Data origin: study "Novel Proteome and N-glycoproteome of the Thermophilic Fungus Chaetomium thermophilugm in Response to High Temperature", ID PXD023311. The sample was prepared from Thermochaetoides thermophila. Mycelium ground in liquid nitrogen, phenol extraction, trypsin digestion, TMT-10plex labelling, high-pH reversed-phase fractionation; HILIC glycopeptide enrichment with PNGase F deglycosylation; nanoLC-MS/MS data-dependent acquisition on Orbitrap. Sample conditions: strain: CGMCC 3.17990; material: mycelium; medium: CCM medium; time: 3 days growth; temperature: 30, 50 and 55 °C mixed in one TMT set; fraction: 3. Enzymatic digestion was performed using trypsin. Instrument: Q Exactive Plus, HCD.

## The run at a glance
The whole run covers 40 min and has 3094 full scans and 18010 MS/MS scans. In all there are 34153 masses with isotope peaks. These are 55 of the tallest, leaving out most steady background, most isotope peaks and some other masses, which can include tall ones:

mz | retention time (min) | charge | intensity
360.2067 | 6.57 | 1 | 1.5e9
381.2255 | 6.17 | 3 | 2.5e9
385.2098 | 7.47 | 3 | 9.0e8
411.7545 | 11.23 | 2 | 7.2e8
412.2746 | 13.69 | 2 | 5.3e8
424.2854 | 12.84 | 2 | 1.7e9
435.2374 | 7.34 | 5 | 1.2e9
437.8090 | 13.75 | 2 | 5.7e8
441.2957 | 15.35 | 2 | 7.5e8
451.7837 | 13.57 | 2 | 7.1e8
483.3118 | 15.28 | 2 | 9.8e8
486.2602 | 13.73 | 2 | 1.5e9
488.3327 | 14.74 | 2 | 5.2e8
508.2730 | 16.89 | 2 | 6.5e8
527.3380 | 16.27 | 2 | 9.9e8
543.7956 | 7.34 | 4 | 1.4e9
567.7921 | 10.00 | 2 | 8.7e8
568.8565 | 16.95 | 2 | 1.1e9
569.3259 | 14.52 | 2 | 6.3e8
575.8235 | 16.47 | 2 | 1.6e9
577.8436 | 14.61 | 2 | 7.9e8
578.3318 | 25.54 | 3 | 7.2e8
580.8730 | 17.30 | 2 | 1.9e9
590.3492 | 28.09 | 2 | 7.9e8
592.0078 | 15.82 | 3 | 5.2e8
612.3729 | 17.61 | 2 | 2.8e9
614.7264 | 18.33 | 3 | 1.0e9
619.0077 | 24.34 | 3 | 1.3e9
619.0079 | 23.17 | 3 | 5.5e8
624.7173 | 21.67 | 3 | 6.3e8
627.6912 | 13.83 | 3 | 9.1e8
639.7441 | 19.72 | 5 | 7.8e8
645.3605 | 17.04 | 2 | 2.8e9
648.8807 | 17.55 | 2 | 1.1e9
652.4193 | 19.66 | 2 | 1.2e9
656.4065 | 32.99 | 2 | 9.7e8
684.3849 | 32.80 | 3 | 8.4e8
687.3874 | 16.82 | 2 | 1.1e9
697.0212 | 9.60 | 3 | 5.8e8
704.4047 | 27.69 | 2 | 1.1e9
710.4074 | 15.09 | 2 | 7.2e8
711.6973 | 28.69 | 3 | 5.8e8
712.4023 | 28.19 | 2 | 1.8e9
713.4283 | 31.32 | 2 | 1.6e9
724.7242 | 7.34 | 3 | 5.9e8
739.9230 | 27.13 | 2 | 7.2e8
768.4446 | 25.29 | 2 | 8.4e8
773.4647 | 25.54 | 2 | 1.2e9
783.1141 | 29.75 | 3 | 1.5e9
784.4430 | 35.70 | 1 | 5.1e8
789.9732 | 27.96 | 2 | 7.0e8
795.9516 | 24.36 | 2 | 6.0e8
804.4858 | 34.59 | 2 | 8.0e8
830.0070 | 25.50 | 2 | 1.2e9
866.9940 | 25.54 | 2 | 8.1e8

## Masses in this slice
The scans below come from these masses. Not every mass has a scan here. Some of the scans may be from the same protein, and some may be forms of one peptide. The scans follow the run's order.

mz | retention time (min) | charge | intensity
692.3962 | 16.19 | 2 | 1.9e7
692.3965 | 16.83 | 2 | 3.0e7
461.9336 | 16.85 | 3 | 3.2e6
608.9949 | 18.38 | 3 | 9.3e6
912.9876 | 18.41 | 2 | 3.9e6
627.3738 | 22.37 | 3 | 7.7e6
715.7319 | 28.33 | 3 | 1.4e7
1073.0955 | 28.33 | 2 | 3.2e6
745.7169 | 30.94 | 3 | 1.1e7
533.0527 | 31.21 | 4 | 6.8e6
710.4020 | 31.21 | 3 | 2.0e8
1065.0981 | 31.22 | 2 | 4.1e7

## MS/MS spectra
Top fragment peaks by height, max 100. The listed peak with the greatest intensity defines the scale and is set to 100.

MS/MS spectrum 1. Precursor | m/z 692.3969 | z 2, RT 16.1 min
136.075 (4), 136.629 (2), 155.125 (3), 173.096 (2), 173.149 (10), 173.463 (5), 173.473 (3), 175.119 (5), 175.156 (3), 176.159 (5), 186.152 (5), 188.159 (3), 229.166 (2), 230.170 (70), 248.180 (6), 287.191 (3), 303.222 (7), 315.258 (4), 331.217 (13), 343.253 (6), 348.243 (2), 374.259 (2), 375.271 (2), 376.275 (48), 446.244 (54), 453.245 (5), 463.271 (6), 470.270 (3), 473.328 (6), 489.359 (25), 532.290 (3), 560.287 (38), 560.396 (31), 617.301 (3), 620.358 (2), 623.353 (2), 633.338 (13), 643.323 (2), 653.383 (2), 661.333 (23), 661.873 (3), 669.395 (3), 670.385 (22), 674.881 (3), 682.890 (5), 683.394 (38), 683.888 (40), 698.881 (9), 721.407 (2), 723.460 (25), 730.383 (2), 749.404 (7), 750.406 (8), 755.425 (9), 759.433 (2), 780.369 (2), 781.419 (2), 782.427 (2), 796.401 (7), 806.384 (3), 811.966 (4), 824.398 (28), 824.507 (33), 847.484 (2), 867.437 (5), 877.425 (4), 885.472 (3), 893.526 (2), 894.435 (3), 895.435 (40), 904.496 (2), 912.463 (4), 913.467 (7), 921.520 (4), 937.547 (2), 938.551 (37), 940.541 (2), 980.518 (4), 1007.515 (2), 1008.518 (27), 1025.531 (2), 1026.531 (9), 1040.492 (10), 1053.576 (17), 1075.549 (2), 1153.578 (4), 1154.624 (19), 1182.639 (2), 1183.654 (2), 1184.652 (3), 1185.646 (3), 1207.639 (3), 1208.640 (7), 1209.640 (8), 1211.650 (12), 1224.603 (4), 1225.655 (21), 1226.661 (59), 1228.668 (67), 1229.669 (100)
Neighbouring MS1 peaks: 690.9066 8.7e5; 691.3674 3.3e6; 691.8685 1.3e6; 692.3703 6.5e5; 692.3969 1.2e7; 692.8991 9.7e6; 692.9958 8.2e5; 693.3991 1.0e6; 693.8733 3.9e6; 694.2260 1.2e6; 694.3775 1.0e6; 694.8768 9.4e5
Peak labels:
- whole tag, 230.170
- b2, 446.244
- y1, 376.275
- b6, 895.435
- prec-NH3++, 683.888
- prec-H2O++, 683.394
- b3, 560.287
- y6, 938.551
- y5, 824.507
- y3, 560.396
- b5, 824.398
- b7, 1008.518
- y2, 489.359
- y4, 723.460
- b4, 661.333
- y7, 1053.576
- b1, 331.217
- a4, 633.338
- a5, 796.401
- a1, 303.222
- a6, 867.437
- imm. Y, 136.075
- a7, 980.518
- y6-NH3, 921.520
- b6-H2O, 877.425
- a3, 532.290
- b5-H2O, 806.384
- b4-H2O, 643.323
Candidate: (+229.16)-TN(+0.98)NTYALK(+229.16), high
Source protein: Putative curved DNA-binding protein (CTHT_0023380, G0S4S7, Chaetomium thermophilum)

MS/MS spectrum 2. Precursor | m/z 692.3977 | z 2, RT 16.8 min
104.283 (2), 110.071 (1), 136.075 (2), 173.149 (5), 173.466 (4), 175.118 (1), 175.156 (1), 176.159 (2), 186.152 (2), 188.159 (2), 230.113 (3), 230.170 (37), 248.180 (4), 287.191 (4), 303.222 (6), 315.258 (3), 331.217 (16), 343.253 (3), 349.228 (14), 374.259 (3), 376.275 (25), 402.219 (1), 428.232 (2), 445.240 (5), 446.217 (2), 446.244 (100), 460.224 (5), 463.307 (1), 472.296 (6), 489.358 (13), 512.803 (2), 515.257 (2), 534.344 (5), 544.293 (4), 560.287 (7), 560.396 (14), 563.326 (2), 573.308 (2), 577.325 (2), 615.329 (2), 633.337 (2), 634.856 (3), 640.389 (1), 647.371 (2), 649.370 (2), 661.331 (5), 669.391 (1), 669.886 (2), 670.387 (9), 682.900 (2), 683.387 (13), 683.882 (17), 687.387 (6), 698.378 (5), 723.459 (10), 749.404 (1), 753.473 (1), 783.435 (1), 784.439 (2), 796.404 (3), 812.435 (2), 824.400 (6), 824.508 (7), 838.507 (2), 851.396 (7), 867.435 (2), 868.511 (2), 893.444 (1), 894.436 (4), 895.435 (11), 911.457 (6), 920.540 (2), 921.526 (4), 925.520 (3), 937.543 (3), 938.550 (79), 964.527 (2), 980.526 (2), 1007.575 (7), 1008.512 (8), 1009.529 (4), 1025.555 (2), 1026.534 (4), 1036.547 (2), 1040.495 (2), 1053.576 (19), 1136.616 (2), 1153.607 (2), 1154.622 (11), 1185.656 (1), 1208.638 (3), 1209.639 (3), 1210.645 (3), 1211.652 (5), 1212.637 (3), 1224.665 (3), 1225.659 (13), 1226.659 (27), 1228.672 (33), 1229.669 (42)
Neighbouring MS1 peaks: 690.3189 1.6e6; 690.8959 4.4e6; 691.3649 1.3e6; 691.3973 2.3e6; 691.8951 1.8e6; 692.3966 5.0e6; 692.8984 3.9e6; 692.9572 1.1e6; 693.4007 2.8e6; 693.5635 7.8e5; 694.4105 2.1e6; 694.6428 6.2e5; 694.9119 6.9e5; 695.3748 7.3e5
The same precursor as scan 1. Shared peaks include scan 1's b7, y1, y2, y3, y4, y5, y6 and y7.
Peak labels:
- b2, 446.244
- y6, 938.550
- whole tag, 230.170
- y1, 376.275
- y7, 1053.576
- prec-NH3++, 683.882
- b1, 331.217
- y3, 560.396
- prec-H2O++, 683.387
- y2, 489.358
- b6, 895.435
- y4, 723.459
- b7, 1008.512
- y5, 824.508
- b3, 560.287
- b5, 824.400
- a1, 303.222
- b4, 661.331
- y6-NH3, 921.526
- a5, 796.404
- a6, 867.435
- a4, 633.337
- a7, 980.526
- b2-H2O, 428.232
- y7-NH3, 1036.547
- imm. Y, 136.075
- y6-H2O, 920.540
Candidate: (+229.16)-TN(+0.98)NTYALK(+229.16), high
Source protein: Putative curved DNA-binding protein (CTHT_0023380, G0S4S7, Chaetomium thermophilum)

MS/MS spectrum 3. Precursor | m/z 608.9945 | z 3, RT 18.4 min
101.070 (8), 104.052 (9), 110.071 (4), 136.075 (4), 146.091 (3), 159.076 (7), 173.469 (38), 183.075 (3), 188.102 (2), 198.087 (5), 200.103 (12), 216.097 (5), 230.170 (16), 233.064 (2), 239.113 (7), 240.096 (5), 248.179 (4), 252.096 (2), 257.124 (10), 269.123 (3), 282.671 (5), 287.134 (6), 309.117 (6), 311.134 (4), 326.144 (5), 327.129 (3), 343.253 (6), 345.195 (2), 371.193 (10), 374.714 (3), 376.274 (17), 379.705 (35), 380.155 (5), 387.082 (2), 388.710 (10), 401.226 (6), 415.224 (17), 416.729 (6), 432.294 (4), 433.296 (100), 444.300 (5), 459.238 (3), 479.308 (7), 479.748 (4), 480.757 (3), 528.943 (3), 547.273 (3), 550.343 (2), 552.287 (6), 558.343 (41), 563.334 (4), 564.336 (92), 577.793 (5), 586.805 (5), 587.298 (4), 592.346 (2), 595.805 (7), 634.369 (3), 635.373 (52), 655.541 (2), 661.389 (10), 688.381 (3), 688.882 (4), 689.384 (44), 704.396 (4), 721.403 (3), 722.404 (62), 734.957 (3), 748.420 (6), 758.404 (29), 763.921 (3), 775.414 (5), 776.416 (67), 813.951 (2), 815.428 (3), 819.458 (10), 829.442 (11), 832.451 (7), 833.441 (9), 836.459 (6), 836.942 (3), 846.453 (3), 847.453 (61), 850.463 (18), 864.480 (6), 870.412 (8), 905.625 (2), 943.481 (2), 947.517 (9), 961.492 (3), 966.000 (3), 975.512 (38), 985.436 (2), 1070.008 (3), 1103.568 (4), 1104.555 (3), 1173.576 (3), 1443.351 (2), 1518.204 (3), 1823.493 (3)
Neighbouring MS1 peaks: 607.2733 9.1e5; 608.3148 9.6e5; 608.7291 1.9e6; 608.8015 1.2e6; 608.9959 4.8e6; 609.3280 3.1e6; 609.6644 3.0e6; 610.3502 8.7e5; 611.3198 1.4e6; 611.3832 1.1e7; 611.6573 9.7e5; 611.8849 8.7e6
Peak labels:
- y2, 433.296
- y3, 564.336
- b5, 776.416
- y5, 722.404
- b6, 847.453
- y4, 635.373
- b4, 689.384
- b3, 558.343
- b7, 975.512
- b5-H2O, 758.404
- y6, 850.463
- y1, 376.274
- whole tag, 230.170
- int(AQ), 200.103
- b6-H2O, 829.442
- a4, 661.389
- int(QQ), 257.124
- a6, 819.458
- y6-NH3, 833.441
- imm. M, 104.052
- a7, 947.517
- imm. Q, 101.070
- y6-H2O, 832.451
- int(SA), 159.076
- int(SAQ), 287.134
- y6-H2O++, 416.729
- b1, 343.253
- a5, 748.420
- b2, 444.300
- int(TN-H2O), 198.087
- int(TN), 216.097
- y3++, 282.671
- b8, 1103.568
- y5-H2O, 704.396
- int(SAQ-H2O), 269.123
- y7-NH3, 961.492
- b9-NH3, 1173.576
- y7-H2O++, 480.757
- int(TN-CO), 188.102
Candidate: (+229.16)-LTNMSAQQSAMGK(+229.16), high
Source protein: Enoyl-CoA hydratase domain-containing protein 3, mitochondrial (CTHT_0055670, G0SC26, Chaetomium thermophilum)

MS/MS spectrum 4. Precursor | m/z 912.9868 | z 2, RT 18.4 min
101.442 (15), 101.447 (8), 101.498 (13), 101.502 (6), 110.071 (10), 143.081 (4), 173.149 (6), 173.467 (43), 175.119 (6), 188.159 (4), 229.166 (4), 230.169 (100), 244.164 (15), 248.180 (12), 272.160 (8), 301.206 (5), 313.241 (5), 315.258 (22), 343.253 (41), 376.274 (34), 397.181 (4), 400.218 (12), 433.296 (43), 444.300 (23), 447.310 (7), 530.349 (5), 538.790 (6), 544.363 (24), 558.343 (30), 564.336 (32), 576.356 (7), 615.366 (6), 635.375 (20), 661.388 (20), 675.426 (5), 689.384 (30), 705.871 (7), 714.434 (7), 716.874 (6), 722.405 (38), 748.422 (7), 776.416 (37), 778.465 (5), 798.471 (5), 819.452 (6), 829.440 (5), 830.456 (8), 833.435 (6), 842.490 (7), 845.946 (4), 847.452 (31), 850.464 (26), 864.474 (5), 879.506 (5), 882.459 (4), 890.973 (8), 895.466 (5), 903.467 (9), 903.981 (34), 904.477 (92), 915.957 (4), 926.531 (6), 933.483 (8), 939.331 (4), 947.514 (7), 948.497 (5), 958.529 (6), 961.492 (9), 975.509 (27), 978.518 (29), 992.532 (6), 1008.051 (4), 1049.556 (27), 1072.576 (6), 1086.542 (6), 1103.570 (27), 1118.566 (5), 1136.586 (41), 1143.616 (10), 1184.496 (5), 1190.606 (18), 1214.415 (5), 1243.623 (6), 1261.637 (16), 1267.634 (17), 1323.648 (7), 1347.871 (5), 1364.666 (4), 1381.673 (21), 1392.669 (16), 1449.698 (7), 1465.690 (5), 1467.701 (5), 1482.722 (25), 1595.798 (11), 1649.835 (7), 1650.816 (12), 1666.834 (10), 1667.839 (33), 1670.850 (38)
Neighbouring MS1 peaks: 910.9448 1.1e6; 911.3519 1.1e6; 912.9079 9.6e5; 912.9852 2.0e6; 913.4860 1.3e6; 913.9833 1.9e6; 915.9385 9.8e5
The same neutral mass as scan 3, at another charge and at about the same time. Recurring here: that scan's b7, b8, y1, y2, y3, y4, y5 and y6.
Peak labels:
- whole tag, 230.169
- prec-NH3++, 904.477
- y2, 433.296
- b1, 343.253
- y9, 1136.586
- y5, 722.405
- b5, 776.416
- y1, 376.274
- prec-H2O++, 903.981
- y3, 564.336
- b6, 847.452
- b4, 689.384
- b3, 558.343
- y7, 978.518
- b7, 975.509
- y8, 1049.556
- b8, 1103.570
- y6, 850.464
- y12, 1482.722
- b2, 444.300
- a1, 315.258
- y11, 1381.673
- y4, 635.375
- a4, 661.388
- b9, 1190.606
- y10, 1267.634
- b10, 1261.637
- b11, 1392.669
- y7-NH3, 961.492
- a7, 947.514
- a5, 748.422
- b12, 1449.698
- a6, 819.452
- y6-NH3, 833.435
- b10-H2O, 1243.623
- b8-NH3, 1086.542
- b6-H2O, 829.440
- y12-NH3, 1465.690
- a3, 530.349
Candidate: (+229.16)-LTNMSAQQSAMGK(+229.16), high
Source protein: Enoyl-CoA hydratase domain-containing protein 3, mitochondrial (CTHT_0055670, G0SC26, Chaetomium thermophilum)

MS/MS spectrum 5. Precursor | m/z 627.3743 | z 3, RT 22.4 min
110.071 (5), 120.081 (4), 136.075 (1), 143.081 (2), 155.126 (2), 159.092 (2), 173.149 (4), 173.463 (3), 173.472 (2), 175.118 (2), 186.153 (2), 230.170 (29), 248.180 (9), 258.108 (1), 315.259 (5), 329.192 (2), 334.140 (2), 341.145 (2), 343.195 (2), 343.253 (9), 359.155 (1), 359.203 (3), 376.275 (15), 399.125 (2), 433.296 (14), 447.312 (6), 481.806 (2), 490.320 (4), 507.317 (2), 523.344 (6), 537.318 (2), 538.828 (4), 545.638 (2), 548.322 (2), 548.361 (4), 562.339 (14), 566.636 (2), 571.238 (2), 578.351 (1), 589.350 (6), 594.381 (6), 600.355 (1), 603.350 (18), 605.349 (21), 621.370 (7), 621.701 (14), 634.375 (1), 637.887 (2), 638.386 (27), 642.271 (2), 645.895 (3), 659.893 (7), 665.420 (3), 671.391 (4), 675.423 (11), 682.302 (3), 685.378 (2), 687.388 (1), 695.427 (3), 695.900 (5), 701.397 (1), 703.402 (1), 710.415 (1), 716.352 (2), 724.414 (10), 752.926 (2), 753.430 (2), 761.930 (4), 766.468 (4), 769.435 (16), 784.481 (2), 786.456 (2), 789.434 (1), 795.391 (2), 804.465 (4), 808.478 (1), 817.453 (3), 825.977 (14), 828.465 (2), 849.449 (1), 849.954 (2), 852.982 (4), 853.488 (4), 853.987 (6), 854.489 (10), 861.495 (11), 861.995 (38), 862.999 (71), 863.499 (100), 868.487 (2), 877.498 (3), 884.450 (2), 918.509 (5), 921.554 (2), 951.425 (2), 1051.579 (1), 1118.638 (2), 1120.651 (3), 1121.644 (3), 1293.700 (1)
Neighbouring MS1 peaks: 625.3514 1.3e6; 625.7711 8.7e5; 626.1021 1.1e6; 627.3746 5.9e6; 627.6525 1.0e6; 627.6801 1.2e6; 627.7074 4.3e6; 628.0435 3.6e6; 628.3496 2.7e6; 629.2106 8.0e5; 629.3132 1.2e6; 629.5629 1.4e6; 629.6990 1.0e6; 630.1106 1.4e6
Peak labels:
- whole tag, 230.170
- y7++, 638.386
- b3, 605.349
- b6++, 603.350
- y9++, 769.435
- y1, 376.275
- prec-NH3+++, 621.701
- y3, 562.339
- y2, 433.296
- y4, 675.423
- b8++, 724.414
- b1, 343.253
- prec-H2O+++, 621.370
- b7++, 659.893
- a1, 315.259
- y8++, 695.900
- y6, 918.509
- imm. F, 120.081
- y5, 804.465
- b2, 490.320
- b5++, 538.828
- b4++, 481.806
- b9++ isotope, 753.430
- b9++, 752.926
- y5-H2O, 786.456
- y8-NH3++, 687.388
Candidate: (+229.16)-LFDK(+229.16)NEIEGK(+229.16), high
Source protein: Putative curved DNA-binding protein (CTHT_0023380, G0S4S7, Chaetomium thermophilum)

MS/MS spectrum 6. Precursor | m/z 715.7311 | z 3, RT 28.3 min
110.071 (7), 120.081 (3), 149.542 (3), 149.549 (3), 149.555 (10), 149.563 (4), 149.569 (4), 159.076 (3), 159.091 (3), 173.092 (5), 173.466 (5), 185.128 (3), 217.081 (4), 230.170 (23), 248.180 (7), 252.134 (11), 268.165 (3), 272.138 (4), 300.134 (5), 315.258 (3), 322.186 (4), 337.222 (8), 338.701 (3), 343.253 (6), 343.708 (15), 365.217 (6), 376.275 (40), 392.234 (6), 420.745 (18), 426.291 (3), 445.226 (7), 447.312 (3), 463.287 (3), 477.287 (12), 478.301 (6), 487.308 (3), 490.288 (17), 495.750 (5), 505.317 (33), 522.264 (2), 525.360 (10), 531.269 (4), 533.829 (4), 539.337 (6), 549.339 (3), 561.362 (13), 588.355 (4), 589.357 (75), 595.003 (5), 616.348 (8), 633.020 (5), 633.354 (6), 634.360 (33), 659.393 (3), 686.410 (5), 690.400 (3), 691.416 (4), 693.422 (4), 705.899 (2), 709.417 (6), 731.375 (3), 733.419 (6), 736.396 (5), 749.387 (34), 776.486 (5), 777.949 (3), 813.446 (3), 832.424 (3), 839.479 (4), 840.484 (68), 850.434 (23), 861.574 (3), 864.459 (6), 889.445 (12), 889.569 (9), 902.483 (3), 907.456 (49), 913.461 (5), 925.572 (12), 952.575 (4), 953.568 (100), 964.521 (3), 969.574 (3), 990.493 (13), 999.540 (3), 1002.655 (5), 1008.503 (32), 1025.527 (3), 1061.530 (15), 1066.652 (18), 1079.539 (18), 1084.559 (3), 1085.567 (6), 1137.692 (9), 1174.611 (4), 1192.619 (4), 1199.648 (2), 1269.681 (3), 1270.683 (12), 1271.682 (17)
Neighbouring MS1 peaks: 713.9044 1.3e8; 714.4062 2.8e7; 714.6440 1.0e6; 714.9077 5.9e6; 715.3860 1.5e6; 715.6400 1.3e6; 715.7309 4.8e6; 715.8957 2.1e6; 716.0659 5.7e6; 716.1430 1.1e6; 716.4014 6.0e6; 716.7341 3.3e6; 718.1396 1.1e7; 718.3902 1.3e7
Peak labels:
- b7, 953.568
- b3, 589.357
- b6, 840.484
- y6, 907.456
- y1, 376.275
- y4, 749.387
- y2, 505.317
- y3, 634.360
- y7, 1008.503
- y5, 850.434
- whole tag, 230.170
- y8, 1079.539
- b8, 1066.652
- b2, 490.288
- y8-H2O, 1061.530
- y7-H2O, 990.493
- a3, 561.362
- y6-H2O, 889.445
- a7, 925.572
- int(PPG), 252.134
- b3-CH4SO, 525.360
- b9, 1137.692
- b7-CH4SO, 889.569
- y3-H2O, 616.348
- y6-H2O++, 445.226
- int(PPGL), 365.217
- b1, 343.253
- int(PPGLL), 478.301
- y7-H2O++, 495.750
- b8-CH4SO, 1002.655
- b6-CH4SO, 776.486
- b4, 686.410
- int(AT), 173.092
- y9-H2O, 1174.611
- int(TD), 217.081
- y9, 1192.619
- y8-H2O++, 531.269
- int(TG), 159.076
- int(PPGLLA), 549.339
- int(PGL), 268.165
- y2-H2O, 487.308
- a1, 315.258
- int(LA), 185.128
- b2-CH4SO, 426.291
- y4-H2O, 731.375
- y5-H2O, 832.424
Candidate: (+229.16)-LM(+15.99)VPPGLLATGTDEEK(+229.16), high
Source protein: Putative curved DNA-binding protein (CTHT_0023380, G0S4S7, Chaetomium thermophilum)

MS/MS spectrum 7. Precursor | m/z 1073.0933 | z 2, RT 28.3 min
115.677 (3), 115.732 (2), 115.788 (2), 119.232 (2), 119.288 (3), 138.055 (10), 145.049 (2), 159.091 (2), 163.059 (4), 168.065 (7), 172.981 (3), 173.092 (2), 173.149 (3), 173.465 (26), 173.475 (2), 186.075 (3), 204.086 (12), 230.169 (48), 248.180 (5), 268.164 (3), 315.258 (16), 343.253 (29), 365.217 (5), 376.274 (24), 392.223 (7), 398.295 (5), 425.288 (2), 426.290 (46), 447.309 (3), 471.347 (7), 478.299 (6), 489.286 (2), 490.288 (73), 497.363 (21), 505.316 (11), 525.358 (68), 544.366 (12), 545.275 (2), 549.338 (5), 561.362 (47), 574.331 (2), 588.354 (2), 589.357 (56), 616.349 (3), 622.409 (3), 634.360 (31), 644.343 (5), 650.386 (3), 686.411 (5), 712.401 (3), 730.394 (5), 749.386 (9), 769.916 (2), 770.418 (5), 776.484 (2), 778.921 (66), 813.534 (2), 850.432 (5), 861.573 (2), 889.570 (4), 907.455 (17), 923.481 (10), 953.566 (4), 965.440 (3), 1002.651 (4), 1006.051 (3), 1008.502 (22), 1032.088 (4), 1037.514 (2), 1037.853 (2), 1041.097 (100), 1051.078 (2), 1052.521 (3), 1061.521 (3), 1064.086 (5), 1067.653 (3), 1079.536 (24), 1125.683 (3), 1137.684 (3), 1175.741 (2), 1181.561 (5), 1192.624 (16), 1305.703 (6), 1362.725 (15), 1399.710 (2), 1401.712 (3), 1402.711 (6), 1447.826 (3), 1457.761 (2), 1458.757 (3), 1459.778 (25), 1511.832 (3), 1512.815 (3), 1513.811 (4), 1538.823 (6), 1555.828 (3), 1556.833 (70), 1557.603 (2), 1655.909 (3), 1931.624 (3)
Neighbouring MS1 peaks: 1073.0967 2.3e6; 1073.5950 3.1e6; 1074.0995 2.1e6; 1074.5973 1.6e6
Same neutral mass as scan 6, at another charge and at about the same time. The peaks in common include that scan's y2, y3, y4, y5, y6, y7, y8 and y9.
Peak labels:
- prec-CH4SO++, 1041.097
- b2, 490.288
- y13, 1556.833
- b3-CH4SO, 525.358
- y13++, 778.921
- b3, 589.357
- whole tag, 230.169
- a3, 561.362
- b2-CH4SO, 426.290
- y3, 634.360
- b1, 343.253
- y12, 1459.778
- y1, 376.274
- y8, 1079.536
- y7, 1008.502
- y6, 907.455
- y9, 1192.624
- a1, 315.258
- y11, 1362.725
- y2, 505.316
- y4, 749.386
- y10, 1305.703
- y13-H2O, 1538.823
- int(PPGLL), 478.299
- prec-H2O++, 1064.086
- b4, 686.411
- int(PPGLLA), 549.338
- y5, 850.432
- y12++, 730.394
- int(PPGL), 365.217
- b7, 953.566
- b7-CH4SO, 889.570
- b8-CH4SO, 1002.651
- b9, 1137.684
- y14, 1655.909
- y3-H2O, 616.349
- int(PGL), 268.164
- b4-CH4SO, 622.409
- b13-CH4SO, 1447.826
- y8-H2O, 1061.521
- b13, 1511.832
- b6-CH4SO, 776.484
- y13-H2O++, 769.916
- int(AT), 173.092
Candidate: (+229.16)-LM(+15.99)VPPGLLATGTDEEK(+229.16), high
Source protein: Putative curved DNA-binding protein (CTHT_0023380, G0S4S7, Chaetomium thermophilum)

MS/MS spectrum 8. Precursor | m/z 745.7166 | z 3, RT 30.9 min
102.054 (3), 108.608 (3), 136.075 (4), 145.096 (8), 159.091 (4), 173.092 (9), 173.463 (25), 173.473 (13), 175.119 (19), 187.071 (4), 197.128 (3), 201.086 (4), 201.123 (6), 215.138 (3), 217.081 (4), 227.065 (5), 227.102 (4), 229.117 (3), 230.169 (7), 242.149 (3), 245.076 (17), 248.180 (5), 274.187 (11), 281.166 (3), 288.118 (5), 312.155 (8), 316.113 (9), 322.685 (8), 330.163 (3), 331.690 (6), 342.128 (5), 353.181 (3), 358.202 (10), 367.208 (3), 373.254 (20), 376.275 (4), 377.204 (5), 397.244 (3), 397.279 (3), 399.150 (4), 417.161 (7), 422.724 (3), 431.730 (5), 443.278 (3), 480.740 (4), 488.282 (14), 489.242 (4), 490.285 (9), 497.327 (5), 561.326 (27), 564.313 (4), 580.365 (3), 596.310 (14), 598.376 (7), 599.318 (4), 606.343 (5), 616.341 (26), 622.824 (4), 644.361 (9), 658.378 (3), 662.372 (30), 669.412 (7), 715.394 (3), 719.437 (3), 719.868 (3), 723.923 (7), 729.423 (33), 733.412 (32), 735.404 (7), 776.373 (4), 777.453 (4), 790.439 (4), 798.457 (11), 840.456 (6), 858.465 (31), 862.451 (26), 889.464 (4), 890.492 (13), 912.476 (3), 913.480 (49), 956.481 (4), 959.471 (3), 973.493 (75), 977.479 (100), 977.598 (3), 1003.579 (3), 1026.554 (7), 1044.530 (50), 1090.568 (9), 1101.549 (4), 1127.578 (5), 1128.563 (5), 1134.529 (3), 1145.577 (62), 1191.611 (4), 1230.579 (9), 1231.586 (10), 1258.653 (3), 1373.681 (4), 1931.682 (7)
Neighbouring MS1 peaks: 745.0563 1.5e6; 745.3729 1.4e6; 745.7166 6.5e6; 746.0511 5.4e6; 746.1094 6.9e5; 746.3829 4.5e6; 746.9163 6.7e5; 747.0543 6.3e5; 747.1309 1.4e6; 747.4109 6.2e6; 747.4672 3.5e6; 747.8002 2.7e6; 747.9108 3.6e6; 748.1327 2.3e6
Peak labels:
- b7, 977.479
- y8, 973.493
- y10, 1145.577
- y9, 1044.530
- b7-CH4SO, 913.480
- y6, 729.423
- b5, 733.412
- y7, 858.465
- b4, 662.372
- b3, 561.326
- b6, 862.451
- y5, 616.341
- y3, 373.254
- y1, 175.119
- int(ED), 245.076
- y4, 488.282
- b6-CH4SO, 798.457
- y2, 274.187
- b2, 490.285
- int(AT), 173.092
- b8, 1090.568
- int(AED), 316.113
- b4-H2O, 644.361
- int(AT-CO), 145.096
- int(DIT-H2O), 312.155
- whole tag, 230.169
- int(TAED), 417.161
- b4-CH4SO, 598.376
- b5-CH4SO, 669.412
- y7-H2O, 840.456
- int(DI-CO), 201.123
- int(TAD), 288.118
- b1, 377.204
- b3-CH4SO, 497.327
- int(ED-H2O), 227.065
- y12, 1373.681
- int(AE), 201.086
- b9, 1191.611
- int(AD), 187.071
- y5-NH3, 599.318
- int(ED-CO), 217.081
- int(DI), 229.117
- int(IT), 215.138
- int(LQ), 242.149
- b7-H2O, 959.471
- int(DIT), 330.163
- y11, 1258.653
- b5-H2O, 715.394
- imm. E, 102.054
- int(IT-H2O), 197.128
Candidate: (+229.16)-M(+15.99)LATAEDITADELQDVVR, high
Source protein: Enoyl-CoA hydratase domain-containing protein 3, mitochondrial (CTHT_0055670, G0SC26, Chaetomium thermophilum)

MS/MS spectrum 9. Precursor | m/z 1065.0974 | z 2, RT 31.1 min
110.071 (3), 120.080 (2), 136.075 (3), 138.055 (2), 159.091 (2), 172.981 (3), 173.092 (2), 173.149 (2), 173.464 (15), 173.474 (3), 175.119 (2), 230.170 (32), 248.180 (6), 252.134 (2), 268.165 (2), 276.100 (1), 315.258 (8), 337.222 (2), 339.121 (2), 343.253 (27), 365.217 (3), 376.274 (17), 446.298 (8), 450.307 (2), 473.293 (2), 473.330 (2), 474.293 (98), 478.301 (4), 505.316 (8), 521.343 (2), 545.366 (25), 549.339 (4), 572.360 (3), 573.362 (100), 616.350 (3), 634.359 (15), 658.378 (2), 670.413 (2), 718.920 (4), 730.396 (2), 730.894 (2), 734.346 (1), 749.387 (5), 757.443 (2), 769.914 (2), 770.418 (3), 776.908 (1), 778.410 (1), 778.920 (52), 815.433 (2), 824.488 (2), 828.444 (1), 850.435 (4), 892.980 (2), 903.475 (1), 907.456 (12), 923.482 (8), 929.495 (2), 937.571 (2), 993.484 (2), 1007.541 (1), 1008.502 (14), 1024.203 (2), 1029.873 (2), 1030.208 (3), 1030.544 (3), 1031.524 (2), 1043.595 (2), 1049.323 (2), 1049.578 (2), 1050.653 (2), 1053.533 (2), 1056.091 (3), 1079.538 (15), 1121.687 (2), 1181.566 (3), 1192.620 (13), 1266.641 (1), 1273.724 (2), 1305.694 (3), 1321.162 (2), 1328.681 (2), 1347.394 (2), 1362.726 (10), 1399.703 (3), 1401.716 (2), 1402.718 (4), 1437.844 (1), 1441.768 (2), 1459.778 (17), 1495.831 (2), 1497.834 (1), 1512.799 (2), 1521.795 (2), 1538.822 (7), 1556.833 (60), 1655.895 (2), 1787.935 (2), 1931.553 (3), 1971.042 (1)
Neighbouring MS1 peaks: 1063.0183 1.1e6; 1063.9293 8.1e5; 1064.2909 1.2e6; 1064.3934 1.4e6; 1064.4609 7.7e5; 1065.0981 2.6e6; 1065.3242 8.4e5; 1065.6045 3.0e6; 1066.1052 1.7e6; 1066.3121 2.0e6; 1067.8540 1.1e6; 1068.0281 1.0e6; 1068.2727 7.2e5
Relative to scan 6, the neutral mass is about 15.99 Da lighter. The peaks in common include scan 6's y2, y3, y4, y5, y6, y7, y8 and y9. Shifted by that mass: scan 6's b2 to 474.293, b3 to 573.362, b4 to 670.413, b6 to 824.488, b7 to 937.571.
Peak labels:
- b3, 573.362
- b2, 474.293
- y13, 1556.833
- y13++, 778.920
- whole tag, 230.170
- b1, 343.253
- a3, 545.366
- y12, 1459.778
- y1, 376.274
- y3, 634.359
- y8, 1079.538
- y7, 1008.502
- y9, 1192.620
- y6, 907.456
- y11, 1362.726
- y2, 505.316
- a2, 446.298
- a1, 315.258
- y13-H2O, 1538.822
- y4, 749.387
- int(PPGLL), 478.301
- int(PPGLLA), 549.339
- y5, 850.435
- int(PPGL), 365.217
- prec-H2O++, 1056.091
- y13-H2O++ isotope, 770.418
- y10, 1305.694
- y3-H2O, 616.350
- b13, 1495.831
- y12++ isotope, 730.894
- int(PGL), 268.165
- y14, 1655.895
- y12-H2O, 1441.768
- b9, 1121.687
- b8, 1050.653
- y12++, 730.396
- int(AT), 173.092
- b6, 824.488
- y13-H2O++, 769.914
- b4, 670.413
- b7, 937.571
- int(PPG), 252.134
Candidate: (+229.16)-LMVPPGLLATGTDEEK(+229.16), high
Source protein: Putative curved DNA-binding protein (CTHT_0023380, G0S4S7, Chaetomium thermophilum)

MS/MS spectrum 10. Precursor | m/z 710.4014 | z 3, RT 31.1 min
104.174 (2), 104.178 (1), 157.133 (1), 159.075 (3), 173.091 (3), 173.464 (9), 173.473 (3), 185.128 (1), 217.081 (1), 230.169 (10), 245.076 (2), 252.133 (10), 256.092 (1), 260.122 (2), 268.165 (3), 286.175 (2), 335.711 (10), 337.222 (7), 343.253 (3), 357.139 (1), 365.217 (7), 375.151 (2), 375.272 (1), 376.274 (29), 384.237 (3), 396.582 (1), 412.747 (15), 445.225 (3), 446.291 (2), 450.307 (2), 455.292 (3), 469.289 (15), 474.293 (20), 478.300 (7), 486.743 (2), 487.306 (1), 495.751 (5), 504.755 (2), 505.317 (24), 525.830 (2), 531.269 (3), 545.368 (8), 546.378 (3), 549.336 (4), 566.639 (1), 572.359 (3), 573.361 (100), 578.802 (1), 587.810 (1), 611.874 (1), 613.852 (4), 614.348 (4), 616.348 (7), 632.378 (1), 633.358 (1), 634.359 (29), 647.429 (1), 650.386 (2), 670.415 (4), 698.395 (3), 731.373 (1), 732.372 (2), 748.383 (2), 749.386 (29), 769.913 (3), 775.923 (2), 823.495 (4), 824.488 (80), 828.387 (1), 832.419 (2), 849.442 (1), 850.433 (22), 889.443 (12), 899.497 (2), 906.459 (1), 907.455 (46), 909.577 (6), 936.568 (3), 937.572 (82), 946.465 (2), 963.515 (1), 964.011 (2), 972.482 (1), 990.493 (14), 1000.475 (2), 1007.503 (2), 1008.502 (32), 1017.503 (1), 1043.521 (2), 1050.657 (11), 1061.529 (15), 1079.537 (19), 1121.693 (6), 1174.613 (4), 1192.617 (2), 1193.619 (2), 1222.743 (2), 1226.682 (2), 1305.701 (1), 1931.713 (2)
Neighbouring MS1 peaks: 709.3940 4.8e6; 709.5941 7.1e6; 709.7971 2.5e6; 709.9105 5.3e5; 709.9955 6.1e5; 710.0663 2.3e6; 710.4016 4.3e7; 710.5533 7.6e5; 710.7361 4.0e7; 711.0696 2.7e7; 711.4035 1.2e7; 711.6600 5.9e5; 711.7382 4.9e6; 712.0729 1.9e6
Same neutral mass as scan 9, in a different charge state and at about the same time. Shared peaks include scan 9's y3, y4, y5, y6, y7, y8, y9 and y10.
Peak labels:
- b3, 573.361
- b7, 937.572
- b6, 824.488
- y6, 907.455
- y7, 1008.502
- y4, 749.386
- y1, 376.274
- y3, 634.359
- y2, 505.317
- y5, 850.433
- b2, 474.293
- y8, 1079.537
- y8-H2O, 1061.529
- y7-H2O, 990.493
- y6-H2O, 889.443
- b8, 1050.657
- whole tag, 230.169
- int(PPG), 252.133
- a3, 545.368
- int(PPGLL), 478.300
- int(PPGL), 365.217
- y3-H2O, 616.348
- a7, 909.577
- b9, 1121.693
- y7-H2O++, 495.751
- b4, 670.415
- int(PPGLLA), 549.336
- y9-H2O, 1174.613
- y6-H2O++, 445.225
- y8-H2O++, 531.269
- int(TG), 159.075
- b1, 343.253
- y13-H2O++, 769.913
- int(PGL), 268.165
- int(AT), 173.091
- int(TGTD), 375.151
- y7++, 504.755
- int(LAT), 286.175
- int(DE), 245.076
- y9 isotope, 1193.619
- y9, 1192.617
- y5-H2O, 832.419
- int(TGT), 260.122
- b10, 1222.743
- y4-H2O, 731.373
- int(TD), 217.081
- int(LA-CO), 157.133
- int(LA), 185.128
- y9-H2O++, 587.810
- y2-H2O, 487.306
- y10, 1305.701
Candidate: (+229.16)-LMVPPGLLATGTDEEK(+229.16), high
Source protein: Putative curved DNA-binding protein (CTHT_0023380, G0S4S7, Chaetomium thermophilum)

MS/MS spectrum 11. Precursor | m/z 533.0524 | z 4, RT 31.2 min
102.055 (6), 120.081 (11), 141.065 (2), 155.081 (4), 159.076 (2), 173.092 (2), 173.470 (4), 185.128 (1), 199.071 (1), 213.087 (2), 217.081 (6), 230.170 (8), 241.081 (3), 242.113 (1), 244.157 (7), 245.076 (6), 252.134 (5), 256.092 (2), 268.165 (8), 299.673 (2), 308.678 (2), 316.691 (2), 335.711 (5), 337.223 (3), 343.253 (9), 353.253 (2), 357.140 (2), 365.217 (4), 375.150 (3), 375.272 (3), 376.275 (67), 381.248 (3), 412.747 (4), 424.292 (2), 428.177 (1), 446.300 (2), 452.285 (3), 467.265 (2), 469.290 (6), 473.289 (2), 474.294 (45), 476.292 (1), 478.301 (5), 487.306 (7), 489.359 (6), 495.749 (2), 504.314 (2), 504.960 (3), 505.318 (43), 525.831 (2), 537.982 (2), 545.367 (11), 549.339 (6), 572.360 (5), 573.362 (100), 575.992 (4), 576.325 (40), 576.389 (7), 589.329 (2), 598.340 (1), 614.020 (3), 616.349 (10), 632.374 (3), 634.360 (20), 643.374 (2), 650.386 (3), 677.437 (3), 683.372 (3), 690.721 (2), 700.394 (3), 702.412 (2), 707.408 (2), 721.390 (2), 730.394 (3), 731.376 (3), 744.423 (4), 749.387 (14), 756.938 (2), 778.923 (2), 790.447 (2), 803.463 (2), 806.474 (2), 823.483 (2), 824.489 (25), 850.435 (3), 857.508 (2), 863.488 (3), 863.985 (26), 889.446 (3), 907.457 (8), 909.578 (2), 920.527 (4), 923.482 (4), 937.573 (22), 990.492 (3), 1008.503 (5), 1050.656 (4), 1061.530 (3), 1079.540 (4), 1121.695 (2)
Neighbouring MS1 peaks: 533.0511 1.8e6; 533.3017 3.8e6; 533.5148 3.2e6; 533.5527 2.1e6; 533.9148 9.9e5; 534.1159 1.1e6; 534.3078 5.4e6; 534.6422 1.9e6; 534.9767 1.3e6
Same neutral mass as scan 9, in a different charge state and at about the same time. Recurring here: that scan's y3, y4, y5, y6, y7, y8, y12++ and y13++.
Peak labels:
- b3, 573.362
- y1, 376.275
- b2, 474.294
- y2, 505.318
- b6, 824.489
- b7, 937.573
- y3, 634.360
- y4, 749.387
- a3, 545.367
- y3-H2O, 616.349
- b1, 343.253
- int(PGL), 268.165
- y6, 907.457
- whole tag, 230.170
- y2-H2O, 487.306
- y2-H2O++, 244.157
- int(TD), 217.081
- int(PPGLLA), 549.339
- int(DE), 245.076
- imm. E, 102.055
- int(PPG), 252.134
- int(PPGLL), 478.301
- y7, 1008.503
- int(PPGL), 365.217
- int(PG), 155.081
- y8, 1079.540
- b8, 1050.656
- y6-H2O, 889.446
- y5, 850.435
- int(PGLL), 381.248
- y4-H2O, 731.376
- int(TGTD), 375.150
- y12++, 730.394
- y8-H2O, 1061.530
- y7-H2O, 990.492
- int(PGLLA), 452.285
- a2, 446.300
- y12-H2O++, 721.390
- y3-H2O++, 308.678
- int(TG), 159.076
- b9, 1121.695
- int(AT), 173.092
- y7-H2O++, 495.749
- y13++, 778.923
- int(TG-H2O), 141.065
- a7, 909.578
- b6-H2O, 806.474
- int(LA), 185.128
- int(TD-H2O), 199.071
Candidate: (+229.16)-LMVPPGLLATGTDEEK(+229.16), high
Source protein: Putative curved DNA-binding protein (CTHT_0023380, G0S4S7, Chaetomium thermophilum)

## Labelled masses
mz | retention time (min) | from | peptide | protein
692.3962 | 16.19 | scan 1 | (+229.16)-TN(+0.98)NTYALK(+229.16) | Putative curved DNA-binding protein (G0S4S7)
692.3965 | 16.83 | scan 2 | (+229.16)-TN(+0.98)NTYALK(+229.16) | Putative curved DNA-binding protein (G0S4S7)
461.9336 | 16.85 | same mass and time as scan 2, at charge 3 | (+229.16)-TN(+0.98)NTYALK(+229.16) | Putative curved DNA-binding protein (G0S4S7)
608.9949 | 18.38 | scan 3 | (+229.16)-LTNMSAQQSAMGK(+229.16) | Enoyl-CoA hydratase domain-containing protein 3, mitochondrial (G0SC26)
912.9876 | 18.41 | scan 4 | (+229.16)-LTNMSAQQSAMGK(+229.16) | Enoyl-CoA hydratase domain-containing protein 3, mitochondrial (G0SC26)
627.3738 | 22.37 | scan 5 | (+229.16)-LFDK(+229.16)NEIEGK(+229.16) | Putative curved DNA-binding protein (G0S4S7)
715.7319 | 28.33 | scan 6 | (+229.16)-LM(+15.99)VPPGLLATGTDEEK(+229.16) | Putative curved DNA-binding protein (G0S4S7)
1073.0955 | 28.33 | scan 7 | (+229.16)-LM(+15.99)VPPGLLATGTDEEK(+229.16) | Putative curved DNA-binding protein (G0S4S7)
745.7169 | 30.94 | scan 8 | (+229.16)-M(+15.99)LATAEDITADELQDVVR | Enoyl-CoA hydratase domain-containing protein 3, mitochondrial (G0SC26)
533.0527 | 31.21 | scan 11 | (+229.16)-LMVPPGLLATGTDEEK(+229.16) | Putative curved DNA-binding protein (G0S4S7)
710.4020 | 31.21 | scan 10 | (+229.16)-LMVPPGLLATGTDEEK(+229.16) | Putative curved DNA-binding protein (G0S4S7)
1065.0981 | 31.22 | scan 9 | (+229.16)-LMVPPGLLATGTDEEK(+229.16) | Putative curved DNA-binding protein (G0S4S7)

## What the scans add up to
- Scans 1, 2, 5, 6, 7, 9, 10 and 11: 3 peptides of Putative curved DNA-binding protein (CTHT_0023380, G0S4S7, Chaetomium thermophilum). These scans cover residues 159-174, 211-220 and 269-276 of its 415 residues.
- Scans 3, 4 and 8: 2 peptides of Enoyl-CoA hydratase domain-containing protein 3, mitochondrial (CTHT_0055670, G0SC26, Chaetomium thermophilum). These scans cover residues 229-246 and 272-284 of its 352 residues.